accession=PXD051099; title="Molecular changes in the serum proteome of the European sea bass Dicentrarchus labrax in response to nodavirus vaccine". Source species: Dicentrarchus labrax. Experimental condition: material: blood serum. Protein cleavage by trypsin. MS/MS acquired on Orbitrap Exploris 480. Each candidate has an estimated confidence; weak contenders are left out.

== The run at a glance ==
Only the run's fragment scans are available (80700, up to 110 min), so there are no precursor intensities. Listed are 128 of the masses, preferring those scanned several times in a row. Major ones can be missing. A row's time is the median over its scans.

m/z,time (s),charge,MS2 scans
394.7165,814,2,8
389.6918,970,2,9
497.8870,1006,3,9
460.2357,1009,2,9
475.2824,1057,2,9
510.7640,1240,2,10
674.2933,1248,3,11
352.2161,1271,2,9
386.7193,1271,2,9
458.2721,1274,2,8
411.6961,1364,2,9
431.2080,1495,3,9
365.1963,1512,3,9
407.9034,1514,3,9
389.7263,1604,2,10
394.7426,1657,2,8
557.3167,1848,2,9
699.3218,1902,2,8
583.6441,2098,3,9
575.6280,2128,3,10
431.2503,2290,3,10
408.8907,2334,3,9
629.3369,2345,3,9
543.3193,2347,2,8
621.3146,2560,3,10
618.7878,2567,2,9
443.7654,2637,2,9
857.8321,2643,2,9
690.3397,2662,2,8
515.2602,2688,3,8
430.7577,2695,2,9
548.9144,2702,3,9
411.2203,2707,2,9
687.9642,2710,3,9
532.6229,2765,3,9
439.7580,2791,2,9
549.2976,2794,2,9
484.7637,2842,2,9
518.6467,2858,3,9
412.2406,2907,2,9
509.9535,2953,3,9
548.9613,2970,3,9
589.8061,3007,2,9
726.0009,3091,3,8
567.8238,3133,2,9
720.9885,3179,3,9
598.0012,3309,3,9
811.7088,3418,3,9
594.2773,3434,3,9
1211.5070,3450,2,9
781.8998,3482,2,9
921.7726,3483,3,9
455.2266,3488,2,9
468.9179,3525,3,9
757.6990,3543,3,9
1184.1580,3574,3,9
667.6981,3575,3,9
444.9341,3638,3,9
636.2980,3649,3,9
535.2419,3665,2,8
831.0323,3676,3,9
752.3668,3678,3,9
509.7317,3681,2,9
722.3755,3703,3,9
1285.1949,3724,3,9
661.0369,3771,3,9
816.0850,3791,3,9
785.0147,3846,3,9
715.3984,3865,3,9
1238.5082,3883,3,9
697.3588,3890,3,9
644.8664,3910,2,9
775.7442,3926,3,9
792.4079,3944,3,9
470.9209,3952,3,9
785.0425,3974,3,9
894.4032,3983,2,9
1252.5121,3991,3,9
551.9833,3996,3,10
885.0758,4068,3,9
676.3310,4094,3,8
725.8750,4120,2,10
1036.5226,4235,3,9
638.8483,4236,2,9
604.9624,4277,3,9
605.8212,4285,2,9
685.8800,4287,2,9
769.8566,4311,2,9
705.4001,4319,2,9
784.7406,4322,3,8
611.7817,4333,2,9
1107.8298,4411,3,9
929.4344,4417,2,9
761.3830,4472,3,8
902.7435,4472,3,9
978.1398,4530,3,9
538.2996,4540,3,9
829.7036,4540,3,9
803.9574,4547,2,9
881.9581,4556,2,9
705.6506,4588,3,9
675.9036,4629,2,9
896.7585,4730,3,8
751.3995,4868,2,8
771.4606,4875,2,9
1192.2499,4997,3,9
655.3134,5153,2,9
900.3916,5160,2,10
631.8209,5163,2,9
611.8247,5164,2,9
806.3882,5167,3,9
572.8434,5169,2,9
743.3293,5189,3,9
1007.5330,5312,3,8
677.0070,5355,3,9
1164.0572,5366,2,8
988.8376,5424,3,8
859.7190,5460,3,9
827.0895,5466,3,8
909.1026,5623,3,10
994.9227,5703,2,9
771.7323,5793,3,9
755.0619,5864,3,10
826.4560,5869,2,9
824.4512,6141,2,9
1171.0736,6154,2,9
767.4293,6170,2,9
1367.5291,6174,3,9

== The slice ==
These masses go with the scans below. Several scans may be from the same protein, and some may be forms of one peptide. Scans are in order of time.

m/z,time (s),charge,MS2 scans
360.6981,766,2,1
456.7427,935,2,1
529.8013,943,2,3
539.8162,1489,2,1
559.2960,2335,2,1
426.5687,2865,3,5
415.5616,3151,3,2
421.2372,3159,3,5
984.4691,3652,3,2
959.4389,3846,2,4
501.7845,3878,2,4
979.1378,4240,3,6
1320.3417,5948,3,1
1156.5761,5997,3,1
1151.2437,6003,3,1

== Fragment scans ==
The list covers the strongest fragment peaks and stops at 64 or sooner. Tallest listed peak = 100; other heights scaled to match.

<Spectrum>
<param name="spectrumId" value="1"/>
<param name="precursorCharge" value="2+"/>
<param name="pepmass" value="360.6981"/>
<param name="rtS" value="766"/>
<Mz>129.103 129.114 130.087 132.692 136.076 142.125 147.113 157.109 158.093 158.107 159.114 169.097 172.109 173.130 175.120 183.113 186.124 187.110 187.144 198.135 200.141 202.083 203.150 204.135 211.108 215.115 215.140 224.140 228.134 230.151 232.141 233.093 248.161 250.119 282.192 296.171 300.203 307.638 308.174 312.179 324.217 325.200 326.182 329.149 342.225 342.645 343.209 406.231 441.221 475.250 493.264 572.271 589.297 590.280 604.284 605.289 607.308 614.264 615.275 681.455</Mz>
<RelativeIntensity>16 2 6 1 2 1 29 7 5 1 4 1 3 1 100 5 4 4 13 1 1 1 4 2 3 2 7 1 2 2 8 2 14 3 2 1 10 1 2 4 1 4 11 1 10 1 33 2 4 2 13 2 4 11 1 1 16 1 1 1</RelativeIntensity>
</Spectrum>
Peptide call: LNSGTTK (95%)
Protein: Vitellogenin domain-containing protein (apobb.1, A0A8C4GX89)
Annotation: 147.11 [y1], 248.16 [y2], 406.23 [y4], 493.26 [y5], 607.31 [y6], 228.13 [b2], 129.10 [y1-18], 130.09 [y1-17], 230.15 [y2-18], 475.25 [y5-18], 589.30 [y6-18], 590.28 [y6-17], 211.11 [b2-17], 200.14 [a2]

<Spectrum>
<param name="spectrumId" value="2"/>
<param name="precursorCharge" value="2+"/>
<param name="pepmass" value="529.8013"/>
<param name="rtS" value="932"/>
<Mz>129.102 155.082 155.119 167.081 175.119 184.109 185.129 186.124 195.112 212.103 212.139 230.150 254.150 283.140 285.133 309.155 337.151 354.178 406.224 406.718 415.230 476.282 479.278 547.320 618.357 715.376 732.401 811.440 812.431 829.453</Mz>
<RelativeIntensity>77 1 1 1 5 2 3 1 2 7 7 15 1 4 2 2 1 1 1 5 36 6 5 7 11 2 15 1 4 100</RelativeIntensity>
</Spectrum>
Peptide call: TKPNAASTLR (99%)
Protein: Vitellogenin domain-containing protein (apobb.1, A0A8C4GX89)
Annotation: 175.12 [y1], 476.28 [y4], 547.32 [y5], 618.36 [y6], 732.40 [y7], 829.45 [y8], 415.23 [y8^2], 479.28 [y9^2], 230.15 [b2], 715.38 [y7-17], 811.44 [y8-18], 812.43 [y8-17], 406.22 [y8-18^2], 406.72 [y8-17^2], 212.14 [b2-18], 184.11 [internal PN-28], 212.10 [internal PN], 283.14 [internal PNA], 354.18 [internal PNAA]

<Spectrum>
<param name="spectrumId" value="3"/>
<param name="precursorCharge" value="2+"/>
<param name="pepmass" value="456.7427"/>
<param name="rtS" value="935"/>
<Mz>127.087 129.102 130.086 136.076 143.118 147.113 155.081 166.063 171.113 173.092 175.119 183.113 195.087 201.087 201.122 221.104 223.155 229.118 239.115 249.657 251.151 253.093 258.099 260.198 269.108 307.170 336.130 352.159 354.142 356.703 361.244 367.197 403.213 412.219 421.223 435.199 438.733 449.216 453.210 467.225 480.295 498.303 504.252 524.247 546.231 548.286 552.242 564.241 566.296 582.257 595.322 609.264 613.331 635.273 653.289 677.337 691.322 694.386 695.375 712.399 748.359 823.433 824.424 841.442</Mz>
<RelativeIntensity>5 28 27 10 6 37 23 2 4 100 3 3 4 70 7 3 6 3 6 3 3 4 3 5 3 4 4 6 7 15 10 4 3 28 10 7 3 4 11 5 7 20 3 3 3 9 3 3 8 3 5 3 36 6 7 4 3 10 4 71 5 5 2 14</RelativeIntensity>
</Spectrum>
Peptide call: AEVDHTLK (99%)
Protein: Vitellogenin domain-containing protein (apobb.1, A0A8C4GX89)
Annotation: 147.11 [y1], 260.20 [y2], 361.24 [y3], 498.30 [y4], 249.66 [y4^2], 613.33 [y5], 307.17 [y5^2], 712.40 [y6], 356.70 [y6^2], 841.44 [y7], 421.22 [y7^2], 201.09 [b2], 552.24 [b5], 653.29 [b6], 129.10 [y1-18], 130.09 [y1-17], 480.30 [y4-18], 595.32 [y5-18], 694.39 [y6-18], 695.38 [y6-17], 823.43 [y7-18], 412.22 [y7-18^2], 635.27 [b6-18], 748.36 [b7-18], 173.09 [a2], 524.25 [a5], 201.12 [internal EV-28], 221.10 [internal HT-18], 229.12 [internal EV], 239.12 [internal HT], 253.09 [internal DH], 336.13 [internal DHT-18], 352.16 [internal VDH], 354.14 [internal DHT], 453.21 [internal VDHT], 467.23 [internal DHTL]

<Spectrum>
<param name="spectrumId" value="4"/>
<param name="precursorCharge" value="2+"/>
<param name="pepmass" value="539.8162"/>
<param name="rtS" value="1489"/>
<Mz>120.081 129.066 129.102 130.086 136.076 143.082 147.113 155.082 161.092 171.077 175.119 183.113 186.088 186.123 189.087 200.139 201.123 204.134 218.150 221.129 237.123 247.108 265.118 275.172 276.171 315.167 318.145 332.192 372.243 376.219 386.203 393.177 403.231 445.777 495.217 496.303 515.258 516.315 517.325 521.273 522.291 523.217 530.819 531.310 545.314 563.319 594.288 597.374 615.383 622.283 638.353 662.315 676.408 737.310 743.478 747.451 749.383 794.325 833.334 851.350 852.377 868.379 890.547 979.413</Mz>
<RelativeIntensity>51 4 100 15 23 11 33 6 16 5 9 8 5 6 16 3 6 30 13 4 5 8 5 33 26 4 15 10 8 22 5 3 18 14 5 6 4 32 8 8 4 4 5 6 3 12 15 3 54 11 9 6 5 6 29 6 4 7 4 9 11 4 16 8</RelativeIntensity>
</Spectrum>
Peptide call: STFKVIANAK (99%)
Protein: Vitellogenin domain-containing protein (apobb.1, A0A8C4GX89)
Annotation: 147.11 [y1], 218.15 [y2], 332.19 [y3], 403.23 [y4], 516.32 [y5], 615.38 [y6], 743.48 [y7], 372.24 [y7^2], 890.55 [y8], 445.78 [y8^2], 496.30 [y9^2], 189.09 [b2], 563.32 [b5], 676.41 [b6], 129.10 [y1-18], 130.09 [y1-17], 200.14 [y2-18], 201.12 [y2-17], 315.17 [y3-17], 386.20 [y4-17], 171.08 [b2-18], 318.15 [b3-18], 545.31 [b5-18], 161.09 [a2], 186.09 [internal AN], 276.17 [internal FK], 120.08 [immonium F]

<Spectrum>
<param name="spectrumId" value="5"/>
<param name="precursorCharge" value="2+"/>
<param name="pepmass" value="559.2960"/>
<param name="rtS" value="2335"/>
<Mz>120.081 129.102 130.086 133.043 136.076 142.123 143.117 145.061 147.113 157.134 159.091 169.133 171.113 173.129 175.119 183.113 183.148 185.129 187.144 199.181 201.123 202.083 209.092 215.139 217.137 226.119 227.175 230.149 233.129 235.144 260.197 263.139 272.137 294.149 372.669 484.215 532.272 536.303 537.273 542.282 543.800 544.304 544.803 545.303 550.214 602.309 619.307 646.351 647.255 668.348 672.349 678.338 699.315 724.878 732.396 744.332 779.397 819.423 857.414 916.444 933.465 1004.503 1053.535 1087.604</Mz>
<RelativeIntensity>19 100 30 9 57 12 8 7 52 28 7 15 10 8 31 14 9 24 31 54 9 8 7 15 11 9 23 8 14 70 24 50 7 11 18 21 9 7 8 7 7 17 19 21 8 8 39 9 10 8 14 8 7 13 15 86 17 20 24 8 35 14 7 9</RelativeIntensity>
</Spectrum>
Peptide call: LANSLSLEN[Deamidated]R (85%) or other (15%)
Protein: Vitellogenin domain-containing protein (apobb.1, A0A8C4GX89)
Annotation: 175.12 [y1], 532.27 [y4], 619.31 [y5], 732.40 [y6], 819.42 [y7], 933.47 [y8], 1004.50 [y9], 185.13 [b2], 272.14 [y2-18], 916.44 [y8-17], 157.13 [a2]

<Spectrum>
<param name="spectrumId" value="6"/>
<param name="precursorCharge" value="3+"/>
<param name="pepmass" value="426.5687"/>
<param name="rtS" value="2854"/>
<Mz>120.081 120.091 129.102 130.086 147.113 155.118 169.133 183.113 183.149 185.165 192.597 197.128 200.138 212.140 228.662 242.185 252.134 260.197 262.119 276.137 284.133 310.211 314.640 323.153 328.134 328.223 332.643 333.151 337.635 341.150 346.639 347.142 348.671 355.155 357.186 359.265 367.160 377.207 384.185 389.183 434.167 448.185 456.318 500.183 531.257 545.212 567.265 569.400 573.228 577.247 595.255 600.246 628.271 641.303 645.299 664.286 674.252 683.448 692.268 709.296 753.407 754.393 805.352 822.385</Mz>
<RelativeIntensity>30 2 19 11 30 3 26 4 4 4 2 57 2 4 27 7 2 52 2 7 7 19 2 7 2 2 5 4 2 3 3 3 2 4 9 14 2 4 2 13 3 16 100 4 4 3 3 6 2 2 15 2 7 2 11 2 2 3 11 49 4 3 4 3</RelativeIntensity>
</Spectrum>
Peptide call: M[Oxidation]KGDFNIPVIK (99%)
Protein: Vitellogenin domain-containing protein (apobb.1, A0A8C4GX89)
Annotation: 147.11 [y1], 260.20 [y2], 359.27 [y3], 456.32 [y4], 228.66 [y4^2], 569.40 [y5], 683.45 [y6], 276.14 [b2], 448.19 [b4], 595.26 [b5], 709.30 [b6], 355.16 [b6^2], 822.39 [b7], 129.10 [y1-18], 130.09 [y1-17], 242.19 [y2-18], 212.14 [b2-64], 384.19 [b4-64], 531.26 [b5-64], 577.25 [b5-18], 645.30 [b6-64], 692.27 [b6-17], 346.64 [b6-17^2], 805.35 [b7-17], 169.13 [internal PV-28], 197.13 [internal PV], 262.12 [internal FN], 310.21 [internal IPV], 434.17 [internal GDFN], 120.08 [immonium F]

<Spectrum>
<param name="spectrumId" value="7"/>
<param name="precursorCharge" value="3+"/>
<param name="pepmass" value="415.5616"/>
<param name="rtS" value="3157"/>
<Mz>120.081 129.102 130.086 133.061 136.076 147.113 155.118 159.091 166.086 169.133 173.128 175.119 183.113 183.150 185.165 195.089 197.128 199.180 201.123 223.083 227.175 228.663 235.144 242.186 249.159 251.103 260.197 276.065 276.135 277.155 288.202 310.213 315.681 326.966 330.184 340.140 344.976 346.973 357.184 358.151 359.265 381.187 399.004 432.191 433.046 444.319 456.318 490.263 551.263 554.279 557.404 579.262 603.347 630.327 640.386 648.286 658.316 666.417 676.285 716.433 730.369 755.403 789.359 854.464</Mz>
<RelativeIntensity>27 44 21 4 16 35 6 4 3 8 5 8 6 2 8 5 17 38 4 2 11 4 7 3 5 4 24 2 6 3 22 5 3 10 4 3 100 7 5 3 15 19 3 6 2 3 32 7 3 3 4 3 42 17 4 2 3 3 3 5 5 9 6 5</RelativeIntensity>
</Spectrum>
Relative to scan 6, the neutral mass is about 33.02 Da lighter. Recurring here: that scan's y1, y2, y3, y4 and y4^2. Moved by the same mass: that scan's b7 to 789.36.
Peptide call: MKGDFN[Ammonia-loss]IPVIK (75%) or other (25%)
Protein: Vitellogenin domain-containing protein (apobb.1, A0A8C4GX89), if the peptide is right
Annotation: 147.11 [y1], 260.20 [y2], 359.27 [y3], 456.32 [y4], 228.66 [y4^2], 666.42 [y6], 432.19 [b4], 579.26 [b5], 789.36 [b7], 129.10 [y1-18], 130.09 [y1-17], 242.19 [y2-18], 551.26 [a5], 310.21 [internal IPV], 120.08 [immonium F]

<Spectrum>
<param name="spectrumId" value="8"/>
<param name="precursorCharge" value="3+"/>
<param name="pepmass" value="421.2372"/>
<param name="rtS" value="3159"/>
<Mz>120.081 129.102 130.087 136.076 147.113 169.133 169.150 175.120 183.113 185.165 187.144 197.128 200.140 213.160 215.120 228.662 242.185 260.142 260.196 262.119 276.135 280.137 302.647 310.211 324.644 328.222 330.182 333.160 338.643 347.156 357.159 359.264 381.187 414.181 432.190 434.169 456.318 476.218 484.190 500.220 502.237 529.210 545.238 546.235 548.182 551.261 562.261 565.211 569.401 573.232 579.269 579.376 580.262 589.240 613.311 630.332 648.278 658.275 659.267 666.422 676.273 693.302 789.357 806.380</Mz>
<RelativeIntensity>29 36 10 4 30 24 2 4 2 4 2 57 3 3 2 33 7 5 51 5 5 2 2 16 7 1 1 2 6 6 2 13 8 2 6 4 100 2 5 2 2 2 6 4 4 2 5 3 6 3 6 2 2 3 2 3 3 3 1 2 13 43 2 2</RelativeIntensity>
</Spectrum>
Relative to scan 6, this peptide measures about 15.99 Da lighter. Recurring here: scan 6's y1, y2, y3, y4, y4^2 and y5. Shifted by that mass, divided by the ion's charge: that scan's b2 to 260.14, b4 to 432.19, b6 to 693.30, b6^2 to 347.16, b7 to 806.38.
Peptide call: MKGDFNIPVIK (99%)
Protein: Vitellogenin domain-containing protein (apobb.1, A0A8C4GX89)
Annotation: 147.11 [y1], 260.20 [y2], 359.26 [y3], 456.32 [y4], 228.66 [y4^2], 569.40 [y5], 260.14 [b2], 432.19 [b4], 693.30 [b6], 347.16 [b6^2], 806.38 [b7], 129.10 [y1-18], 130.09 [y1-17], 242.19 [y2-18], 666.42 [y6-17], 414.18 [b4-18], 676.27 [b6-17], 338.64 [b6-17^2], 789.36 [b7-17], 169.13 [internal PV-28], 185.17 [internal VI-28], 197.13 [internal PV], 213.16 [internal VI], 262.12 [internal FN], 310.21 [internal IPV], 434.17 [internal GDFN], 120.08 [immonium F]

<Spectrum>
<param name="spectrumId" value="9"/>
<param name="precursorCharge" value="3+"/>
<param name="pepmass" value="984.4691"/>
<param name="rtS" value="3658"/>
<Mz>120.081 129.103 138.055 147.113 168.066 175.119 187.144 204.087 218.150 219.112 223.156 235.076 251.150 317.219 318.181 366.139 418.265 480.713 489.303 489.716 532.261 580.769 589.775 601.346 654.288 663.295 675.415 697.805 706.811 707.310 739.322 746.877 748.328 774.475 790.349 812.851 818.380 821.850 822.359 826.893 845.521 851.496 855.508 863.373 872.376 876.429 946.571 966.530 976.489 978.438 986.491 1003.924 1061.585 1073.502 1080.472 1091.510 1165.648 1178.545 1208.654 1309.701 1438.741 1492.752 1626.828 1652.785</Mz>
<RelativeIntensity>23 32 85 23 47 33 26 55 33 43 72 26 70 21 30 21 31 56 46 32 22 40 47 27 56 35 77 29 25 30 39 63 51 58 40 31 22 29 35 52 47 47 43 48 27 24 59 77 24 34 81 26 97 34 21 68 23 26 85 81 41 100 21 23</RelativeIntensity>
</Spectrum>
Peptide call: HIEGTHDSTISM[Oxidation]STETFDTAVSVATVAK (99%)
Protein: Vitellogenin domain-containing protein (apobb.1, A0A8C4GX89)
Annotation: 147.11 [y1], 218.15 [y2], 317.22 [y3], 418.27 [y4], 489.30 [y5], 675.42 [y7], 774.48 [y8], 845.52 [y9], 946.57 [y10], 1061.59 [y11], 1208.65 [y12], 1309.70 [y13], 1438.74 [y14], 1626.83 [y16], 251.15 [b2], 219.11 [b4^2], 790.35 [b7], 978.44 [b9], 489.72 [b9^2], 1091.51 [b10], 1178.55 [b11], 589.78 [b11^2], 663.30 [b12^2], 706.81 [b13^2], 821.85 [b15^2], 872.38 [b16^2], 129.10 [y1-18], 480.71 [b9-18^2], 1073.50 [b10-18], 580.77 [b11-18^2], 654.29 [b12-18^2], 697.81 [b13-18^2], 748.33 [b14-18^2], 812.85 [b15-18^2], 863.37 [b16-18^2], 1080.47 [b20-18^2], 223.16 [a2], 235.08 [internal SM[Oxidation]], 120.08 [immonium F], 707.31 [b13^2 13C], 822.36 [b15^2 13C]

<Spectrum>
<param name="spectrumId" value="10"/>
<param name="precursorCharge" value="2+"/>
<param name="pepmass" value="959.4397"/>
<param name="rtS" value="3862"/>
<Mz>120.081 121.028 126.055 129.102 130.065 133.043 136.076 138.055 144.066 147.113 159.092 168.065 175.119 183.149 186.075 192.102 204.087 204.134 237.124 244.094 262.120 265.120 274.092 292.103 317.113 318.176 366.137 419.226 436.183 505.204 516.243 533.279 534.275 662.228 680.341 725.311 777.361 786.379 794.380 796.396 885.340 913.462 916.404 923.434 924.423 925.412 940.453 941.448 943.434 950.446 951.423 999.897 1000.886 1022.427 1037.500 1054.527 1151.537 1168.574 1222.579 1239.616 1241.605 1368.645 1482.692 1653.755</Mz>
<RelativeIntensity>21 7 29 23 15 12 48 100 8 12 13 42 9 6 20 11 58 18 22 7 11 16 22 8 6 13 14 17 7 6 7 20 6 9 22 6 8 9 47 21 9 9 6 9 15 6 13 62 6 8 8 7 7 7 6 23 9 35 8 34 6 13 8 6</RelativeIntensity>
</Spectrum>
Peptide call: YTGNNEANLFNFNTNGK (99%)
Protein: Vitellogenin domain-containing protein (apobb.1, A0A8C4GX89)
Annotation: 147.11 [y1], 204.13 [y2], 318.18 [y3], 419.23 [y4], 680.34 [y6], 794.38 [y7], 941.45 [y8], 1054.53 [y9], 1168.57 [y10], 1239.62 [y11], 1368.65 [y12], 1482.69 [y13], 1653.76 [y15], 265.12 [b2], 436.18 [b4], 129.10 [y1-18], 516.24 [y5-17], 777.36 [y7-17], 923.43 [y8-18], 924.42 [y8-17], 1037.50 [y9-17], 1151.54 [y10-17], 1222.58 [y11-17], 237.12 [a2], 950.45 [precursor-18^2], 244.09 [internal NE], 262.12 [internal FN], 120.08 [immonium F], 136.08 [immonium Y]

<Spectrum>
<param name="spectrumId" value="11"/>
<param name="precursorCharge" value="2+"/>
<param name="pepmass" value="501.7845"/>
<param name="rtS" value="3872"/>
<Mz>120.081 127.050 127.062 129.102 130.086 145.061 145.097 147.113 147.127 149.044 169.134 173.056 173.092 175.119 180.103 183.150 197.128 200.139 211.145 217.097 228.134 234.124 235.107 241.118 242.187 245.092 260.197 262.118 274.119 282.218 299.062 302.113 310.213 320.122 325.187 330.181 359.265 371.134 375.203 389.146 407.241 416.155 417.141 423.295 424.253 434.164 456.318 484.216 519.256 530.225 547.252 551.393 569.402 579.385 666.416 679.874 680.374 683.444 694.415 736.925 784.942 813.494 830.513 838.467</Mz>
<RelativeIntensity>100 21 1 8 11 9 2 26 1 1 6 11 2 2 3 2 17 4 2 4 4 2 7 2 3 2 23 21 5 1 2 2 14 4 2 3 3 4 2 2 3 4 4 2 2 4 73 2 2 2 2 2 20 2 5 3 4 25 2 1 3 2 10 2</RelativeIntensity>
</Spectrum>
Compared with scan 8, the neutral mass is about 259.14 Da lighter. The peaks in common include scan 8's y1, y2, y3, y4 and y5. Moved by the same mass: that scan's b4 to 173.06 (b2 here), b6 to 434.16 (b4 here), b7 to 547.25 (b5 here).
Peptide call: GDFNIPVIK (99%)
Protein: Vitellogenin domain-containing protein (apobb.1, A0A8C4GX89)
Annotation: 147.11 [y1], 260.20 [y2], 359.27 [y3], 456.32 [y4], 569.40 [y5], 683.44 [y6], 830.51 [y7], 173.06 [b2], 320.12 [b3], 434.16 [b4], 547.25 [b5], 129.10 [y1-18], 130.09 [y1-17], 242.19 [y2-18], 666.42 [y6-17], 813.49 [y7-17], 302.11 [b3-18], 416.16 [b4-18], 417.14 [b4-17], 530.23 [b5-17], 145.06 [a2], 519.26 [a5], 169.13 [internal PV-28], 183.15 [internal IP-28], 197.13 [internal PV], 200.14 [internal NI-28], 211.15 [internal IP], 228.13 [internal NI], 234.12 [internal FN-28], 262.12 [internal FN], 310.21 [internal IPV], 325.19 [internal NIP], 375.20 [internal FNI], 423.30 [internal IPVI], 424.25 [internal NIPV], 120.08 [immonium F]

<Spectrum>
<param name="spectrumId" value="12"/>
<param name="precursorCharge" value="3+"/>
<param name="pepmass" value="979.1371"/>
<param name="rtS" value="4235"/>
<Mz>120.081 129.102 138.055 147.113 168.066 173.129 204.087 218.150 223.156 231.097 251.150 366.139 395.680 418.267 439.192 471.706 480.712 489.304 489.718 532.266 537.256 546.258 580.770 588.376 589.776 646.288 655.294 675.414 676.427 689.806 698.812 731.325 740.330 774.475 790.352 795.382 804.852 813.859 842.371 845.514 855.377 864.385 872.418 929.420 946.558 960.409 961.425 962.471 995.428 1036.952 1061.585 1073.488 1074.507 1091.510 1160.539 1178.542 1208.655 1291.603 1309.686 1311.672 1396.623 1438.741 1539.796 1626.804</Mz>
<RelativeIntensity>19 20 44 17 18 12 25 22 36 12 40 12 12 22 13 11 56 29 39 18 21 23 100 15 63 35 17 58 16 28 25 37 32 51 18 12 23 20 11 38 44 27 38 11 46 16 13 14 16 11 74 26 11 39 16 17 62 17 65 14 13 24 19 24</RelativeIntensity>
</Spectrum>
Compared with scan 9, this peptide measures about 16.00 Da lighter. Shared peaks include that scan's y8, y9, y10, y11, y12, y13, y14 and y16. Moved by the same mass, divided by the ion's charge: that scan's b12^2 to 655.29, b13^2 to 698.81, b15^2 to 813.86, b16^2 to 864.39.
Peptide call: HIEGTHDSTISMSTETFDTAVSVATVAK (99%)
Protein: Vitellogenin domain-containing protein (apobb.1, A0A8C4GX89)
Annotation: 147.11 [y1], 218.15 [y2], 418.27 [y4], 489.30 [y5], 588.38 [y6], 675.41 [y7], 774.48 [y8], 845.51 [y9], 946.56 [y10], 1061.59 [y11], 1208.66 [y12], 1309.69 [y13], 1438.74 [y14], 1539.80 [y15], 1626.80 [y16], 251.15 [b2], 790.35 [b7], 395.68 [b7^2], 439.19 [b8^2], 489.72 [b9^2], 1091.51 [b10], 546.26 [b10^2], 1178.54 [b11], 589.78 [b11^2], 655.29 [b12^2], 1396.62 [b13], 698.81 [b13^2], 813.86 [b15^2], 864.39 [b16^2], 995.43 [b18^2], 129.10 [y1-18], 960.41 [b9-18], 480.71 [b9-18^2], 1073.49 [b10-18], 537.26 [b10-18^2], 1160.54 [b11-18], 580.77 [b11-18^2], 646.29 [b12-18^2], 689.81 [b13-18^2], 740.33 [b14-18^2], 804.85 [b15-18^2], 855.38 [b16-18^2], 1036.95 [b19-18^2], 223.16 [a2], 231.10 [internal TE], 120.08 [immonium F]

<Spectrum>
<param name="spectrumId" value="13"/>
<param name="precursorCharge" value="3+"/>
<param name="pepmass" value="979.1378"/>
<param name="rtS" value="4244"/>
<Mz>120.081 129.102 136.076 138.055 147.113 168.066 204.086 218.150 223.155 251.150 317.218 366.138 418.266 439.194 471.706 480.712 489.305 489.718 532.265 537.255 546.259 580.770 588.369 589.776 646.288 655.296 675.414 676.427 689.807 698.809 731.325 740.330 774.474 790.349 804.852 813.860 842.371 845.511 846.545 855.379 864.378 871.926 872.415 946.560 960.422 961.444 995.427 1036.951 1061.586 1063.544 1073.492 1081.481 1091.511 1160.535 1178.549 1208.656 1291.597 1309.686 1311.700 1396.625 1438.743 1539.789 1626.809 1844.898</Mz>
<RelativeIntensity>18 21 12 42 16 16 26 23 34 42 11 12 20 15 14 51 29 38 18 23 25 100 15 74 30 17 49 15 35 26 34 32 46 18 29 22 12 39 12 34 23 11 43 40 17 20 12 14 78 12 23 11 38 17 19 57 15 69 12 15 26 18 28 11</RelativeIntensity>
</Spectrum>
Same precursor as scan 12 and at about the same time. Recurring here: scan 12's y9, y10, y11, y12, y13, y14, y15 and y16.
Peptide call: HIEGTHDSTISMSTETFDTAVSVATVAK (99%)
Protein: Vitellogenin domain-containing protein (apobb.1, A0A8C4GX89)
Annotation: 147.11 [y1], 218.15 [y2], 317.22 [y3], 418.27 [y4], 489.31 [y5], 588.37 [y6], 774.47 [y8], 845.51 [y9], 946.56 [y10], 1061.59 [y11], 1208.66 [y12], 1309.69 [y13], 1438.74 [y14], 1539.79 [y15], 1626.81 [y16], 1844.90 [y18], 251.15 [b2], 790.35 [b7], 439.19 [b8^2], 489.72 [b9^2], 1091.51 [b10], 546.26 [b10^2], 1178.55 [b11], 589.78 [b11^2], 655.30 [b12^2], 1396.63 [b13], 698.81 [b13^2], 813.86 [b15^2], 864.38 [b16^2], 995.43 [b18^2], 1081.48 [b20^2], 129.10 [y1-18], 960.42 [b9-18], 480.71 [b9-18^2], 1073.49 [b10-18], 537.26 [b10-18^2], 1160.54 [b11-18], 580.77 [b11-18^2], 646.29 [b12-18^2], 689.81 [b13-18^2], 740.33 [b14-18^2], 804.85 [b15-18^2], 855.38 [b16-18^2], 1036.95 [b19-18^2], 223.16 [a2], 120.08 [immonium F]

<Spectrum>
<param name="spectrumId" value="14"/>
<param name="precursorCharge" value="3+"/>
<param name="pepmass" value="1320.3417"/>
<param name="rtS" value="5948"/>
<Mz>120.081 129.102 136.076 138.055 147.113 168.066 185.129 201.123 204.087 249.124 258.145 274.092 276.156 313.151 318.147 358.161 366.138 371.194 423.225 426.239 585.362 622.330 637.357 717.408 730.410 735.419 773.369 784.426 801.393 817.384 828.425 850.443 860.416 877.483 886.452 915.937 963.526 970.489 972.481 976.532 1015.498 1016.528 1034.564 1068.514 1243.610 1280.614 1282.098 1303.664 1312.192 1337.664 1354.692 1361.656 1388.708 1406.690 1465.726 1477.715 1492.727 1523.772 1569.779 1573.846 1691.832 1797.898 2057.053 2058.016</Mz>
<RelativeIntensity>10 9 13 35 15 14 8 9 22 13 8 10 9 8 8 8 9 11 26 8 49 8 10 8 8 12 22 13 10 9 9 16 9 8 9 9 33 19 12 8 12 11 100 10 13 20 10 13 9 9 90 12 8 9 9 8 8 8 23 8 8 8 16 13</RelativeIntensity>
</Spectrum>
Peptide call: HIAQATIDLAPTSSLTADIEIDISQPSSLGEFTIFEK (90%)
Protein: Vitellogenin domain-containing protein (apobb.1, A0A8C4GX89)
Annotation: 147.11 [y1], 276.16 [y2], 423.23 [y3], 637.36 [y5], 784.43 [y6], 970.49 [y8], 1354.69 [y12], 1569.78 [y14], 1797.90 [y16], 622.33 [b6], 735.42 [b7], 850.44 [b8], 963.53 [b9], 1034.56 [b10], 1523.77 [b30^2], 129.10 [y1-18], 258.15 [y2-18], 1337.66 [y12-17], 1465.73 [y13-17], 717.41 [b7-18], 1388.71 [b14-18], 185.13 [internal IA], 201.12 [internal SL], 249.12 [internal FT], 313.15 [internal SQP], 358.16 [internal DIE], 120.08 [immonium F]

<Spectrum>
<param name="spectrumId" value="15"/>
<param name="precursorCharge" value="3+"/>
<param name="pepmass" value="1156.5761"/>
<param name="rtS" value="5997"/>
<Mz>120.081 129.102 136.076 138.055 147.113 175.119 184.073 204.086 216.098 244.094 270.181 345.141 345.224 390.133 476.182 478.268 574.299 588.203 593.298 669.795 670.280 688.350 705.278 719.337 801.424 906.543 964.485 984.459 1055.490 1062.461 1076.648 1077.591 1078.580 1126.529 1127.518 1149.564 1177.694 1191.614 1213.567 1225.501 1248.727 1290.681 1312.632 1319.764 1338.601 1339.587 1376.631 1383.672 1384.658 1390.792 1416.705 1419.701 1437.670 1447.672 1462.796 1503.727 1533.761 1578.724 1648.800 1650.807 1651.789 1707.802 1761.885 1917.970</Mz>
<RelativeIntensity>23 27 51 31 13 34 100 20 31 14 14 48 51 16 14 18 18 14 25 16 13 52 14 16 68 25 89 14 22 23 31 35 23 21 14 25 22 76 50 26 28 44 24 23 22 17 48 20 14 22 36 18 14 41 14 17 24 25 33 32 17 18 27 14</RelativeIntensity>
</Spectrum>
Peptide call: ANM[Oxidation]DGTVLEDYLVLGVLDNEVNLYLNNDGLR (99%)
Protein: Vitellogenin domain-containing protein (apobb.1, A0A8C4GX89)
Annotation: 175.12 [y1], 345.22 [y3], 574.30 [y5], 688.35 [y6], 801.42 [y7], 964.49 [y8], 1191.61 [y10], 1290.68 [y11], 1419.70 [y12], 1533.76 [y13], 1648.80 [y14], 1761.89 [y15], 1917.97 [y17], 705.28 [b7], 1062.46 [b10], 1225.50 [b11], 1338.60 [b12], 1437.67 [b13], 588.20 [b6-18], 270.18 [internal VLG], 136.08 [immonium Y]
Probably co-isolated: LAVSEVVHQATLDVDEAGATAAAATGIGITLLSFR, 3+, precursor 1156.62. Ions: 906.54 [y8], 1076.65 [y10], 1177.69 [y11], 1248.73 [y12], 1319.76 [y13], 1462.80 [b14]

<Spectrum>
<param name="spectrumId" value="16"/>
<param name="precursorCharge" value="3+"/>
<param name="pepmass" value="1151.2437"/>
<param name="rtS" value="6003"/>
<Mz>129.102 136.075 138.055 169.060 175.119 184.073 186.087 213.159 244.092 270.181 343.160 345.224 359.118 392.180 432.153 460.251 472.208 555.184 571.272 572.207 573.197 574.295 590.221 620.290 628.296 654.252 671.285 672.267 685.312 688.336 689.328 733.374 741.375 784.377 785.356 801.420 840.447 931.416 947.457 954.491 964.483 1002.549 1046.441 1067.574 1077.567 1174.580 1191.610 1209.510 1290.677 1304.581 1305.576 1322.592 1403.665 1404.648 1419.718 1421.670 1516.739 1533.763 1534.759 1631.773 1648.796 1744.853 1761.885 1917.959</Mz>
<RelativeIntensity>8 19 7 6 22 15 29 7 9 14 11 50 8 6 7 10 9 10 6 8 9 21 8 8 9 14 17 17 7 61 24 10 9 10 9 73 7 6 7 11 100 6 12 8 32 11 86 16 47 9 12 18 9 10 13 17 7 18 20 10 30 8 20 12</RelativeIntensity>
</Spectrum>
Compared with scan 15, the neutral mass is about 16.00 Da lighter. Shared peaks include that scan's y8, y10, y11, y12, y13, y14, y15 and y17. Moved by the same mass: that scan's b10 to 1046.44, b11 to 1209.51, b12 to 1322.59, b13 to 1421.67.
Peptide call: ANMDGTVLEDYLVLGVLDNEVNLYLNNDGLR (99%)
Protein: Vitellogenin domain-containing protein (apobb.1, A0A8C4GX89)
Annotation: 175.12 [y1], 345.22 [y3], 460.25 [y4], 574.30 [y5], 688.34 [y6], 801.42 [y7], 964.48 [y8], 1077.57 [y9], 1191.61 [y10], 1290.68 [y11], 1419.72 [y12], 1533.76 [y13], 1648.80 [y14], 1761.89 [y15], 1917.96 [y17], 186.09 [b2], 432.15 [b4], 590.22 [b6], 931.42 [b9], 1046.44 [b10], 1209.51 [b11], 1322.59 [b12], 1421.67 [b13], 1534.76 [b14], 947.46 [y8-17], 1174.58 [y10-17], 1631.77 [y14-17], 1744.85 [y15-17], 169.06 [b2-17], 572.21 [b6-18], 573.20 [b6-17], 671.29 [b7-18], 672.27 [b7-17], 785.36 [b8-17], 1304.58 [b12-18], 1305.58 [b12-17], 1404.65 [b13-17], 1516.74 [b14-18], 213.16 [internal VL], 244.09 [internal NE], 270.18 [internal VLG], 343.16 [internal LDN], 359.12 [internal DNE], 392.18 [internal DYL], 136.08 [immonium Y]

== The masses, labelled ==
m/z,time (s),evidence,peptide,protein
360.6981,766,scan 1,LNSGTTK,apobb.1
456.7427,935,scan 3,AEVDHTLK,apobb.1
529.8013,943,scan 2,TKPNAASTLR,apobb.1
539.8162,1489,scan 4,STFKVIANAK,apobb.1
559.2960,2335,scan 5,LANSLSLEN[Deamidated]R,apobb.1
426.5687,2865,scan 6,M[Oxidation]KGDFNIPVIK,apobb.1
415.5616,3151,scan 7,MKGDFN[Ammonia-loss]IPVIK (uncertain),"apobb.1, if the peptide is right"
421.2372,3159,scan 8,MKGDFNIPVIK,apobb.1
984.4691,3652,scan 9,HIEGTHDSTISM[Oxidation]STETFDTAVSVATVAK,apobb.1
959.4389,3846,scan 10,YTGNNEANLFNFNTNGK,apobb.1
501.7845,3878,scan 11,GDFNIPVIK,apobb.1
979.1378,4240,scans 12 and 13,HIEGTHDSTISMSTETFDTAVSVATVAK,apobb.1
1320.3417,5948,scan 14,HIAQATIDLAPTSSLTADIEIDISQPSSLGEFTIFEK,apobb.1
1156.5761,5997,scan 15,ANM[Oxidation]DGTVLEDYLVLGVLDNEVNLYLNNDGLR,apobb.1
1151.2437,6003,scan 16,ANMDGTVLEDYLVLGVLDNEVNLYLNNDGLR,apobb.1

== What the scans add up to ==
- Scans 1, 2, 3, 4, 5, 6, 8, 9, 10, 11, 12, 13, 14, 15 and 16: 11 peptides of Vitellogenin domain-containing protein (apobb.1, A0A8C4GX89). These scans cover residues 3080-3117, 3137-3157, 3162-3169, 3185-3232 and 3257-3310 of its 3807 residues. Scan 7 may belong here too.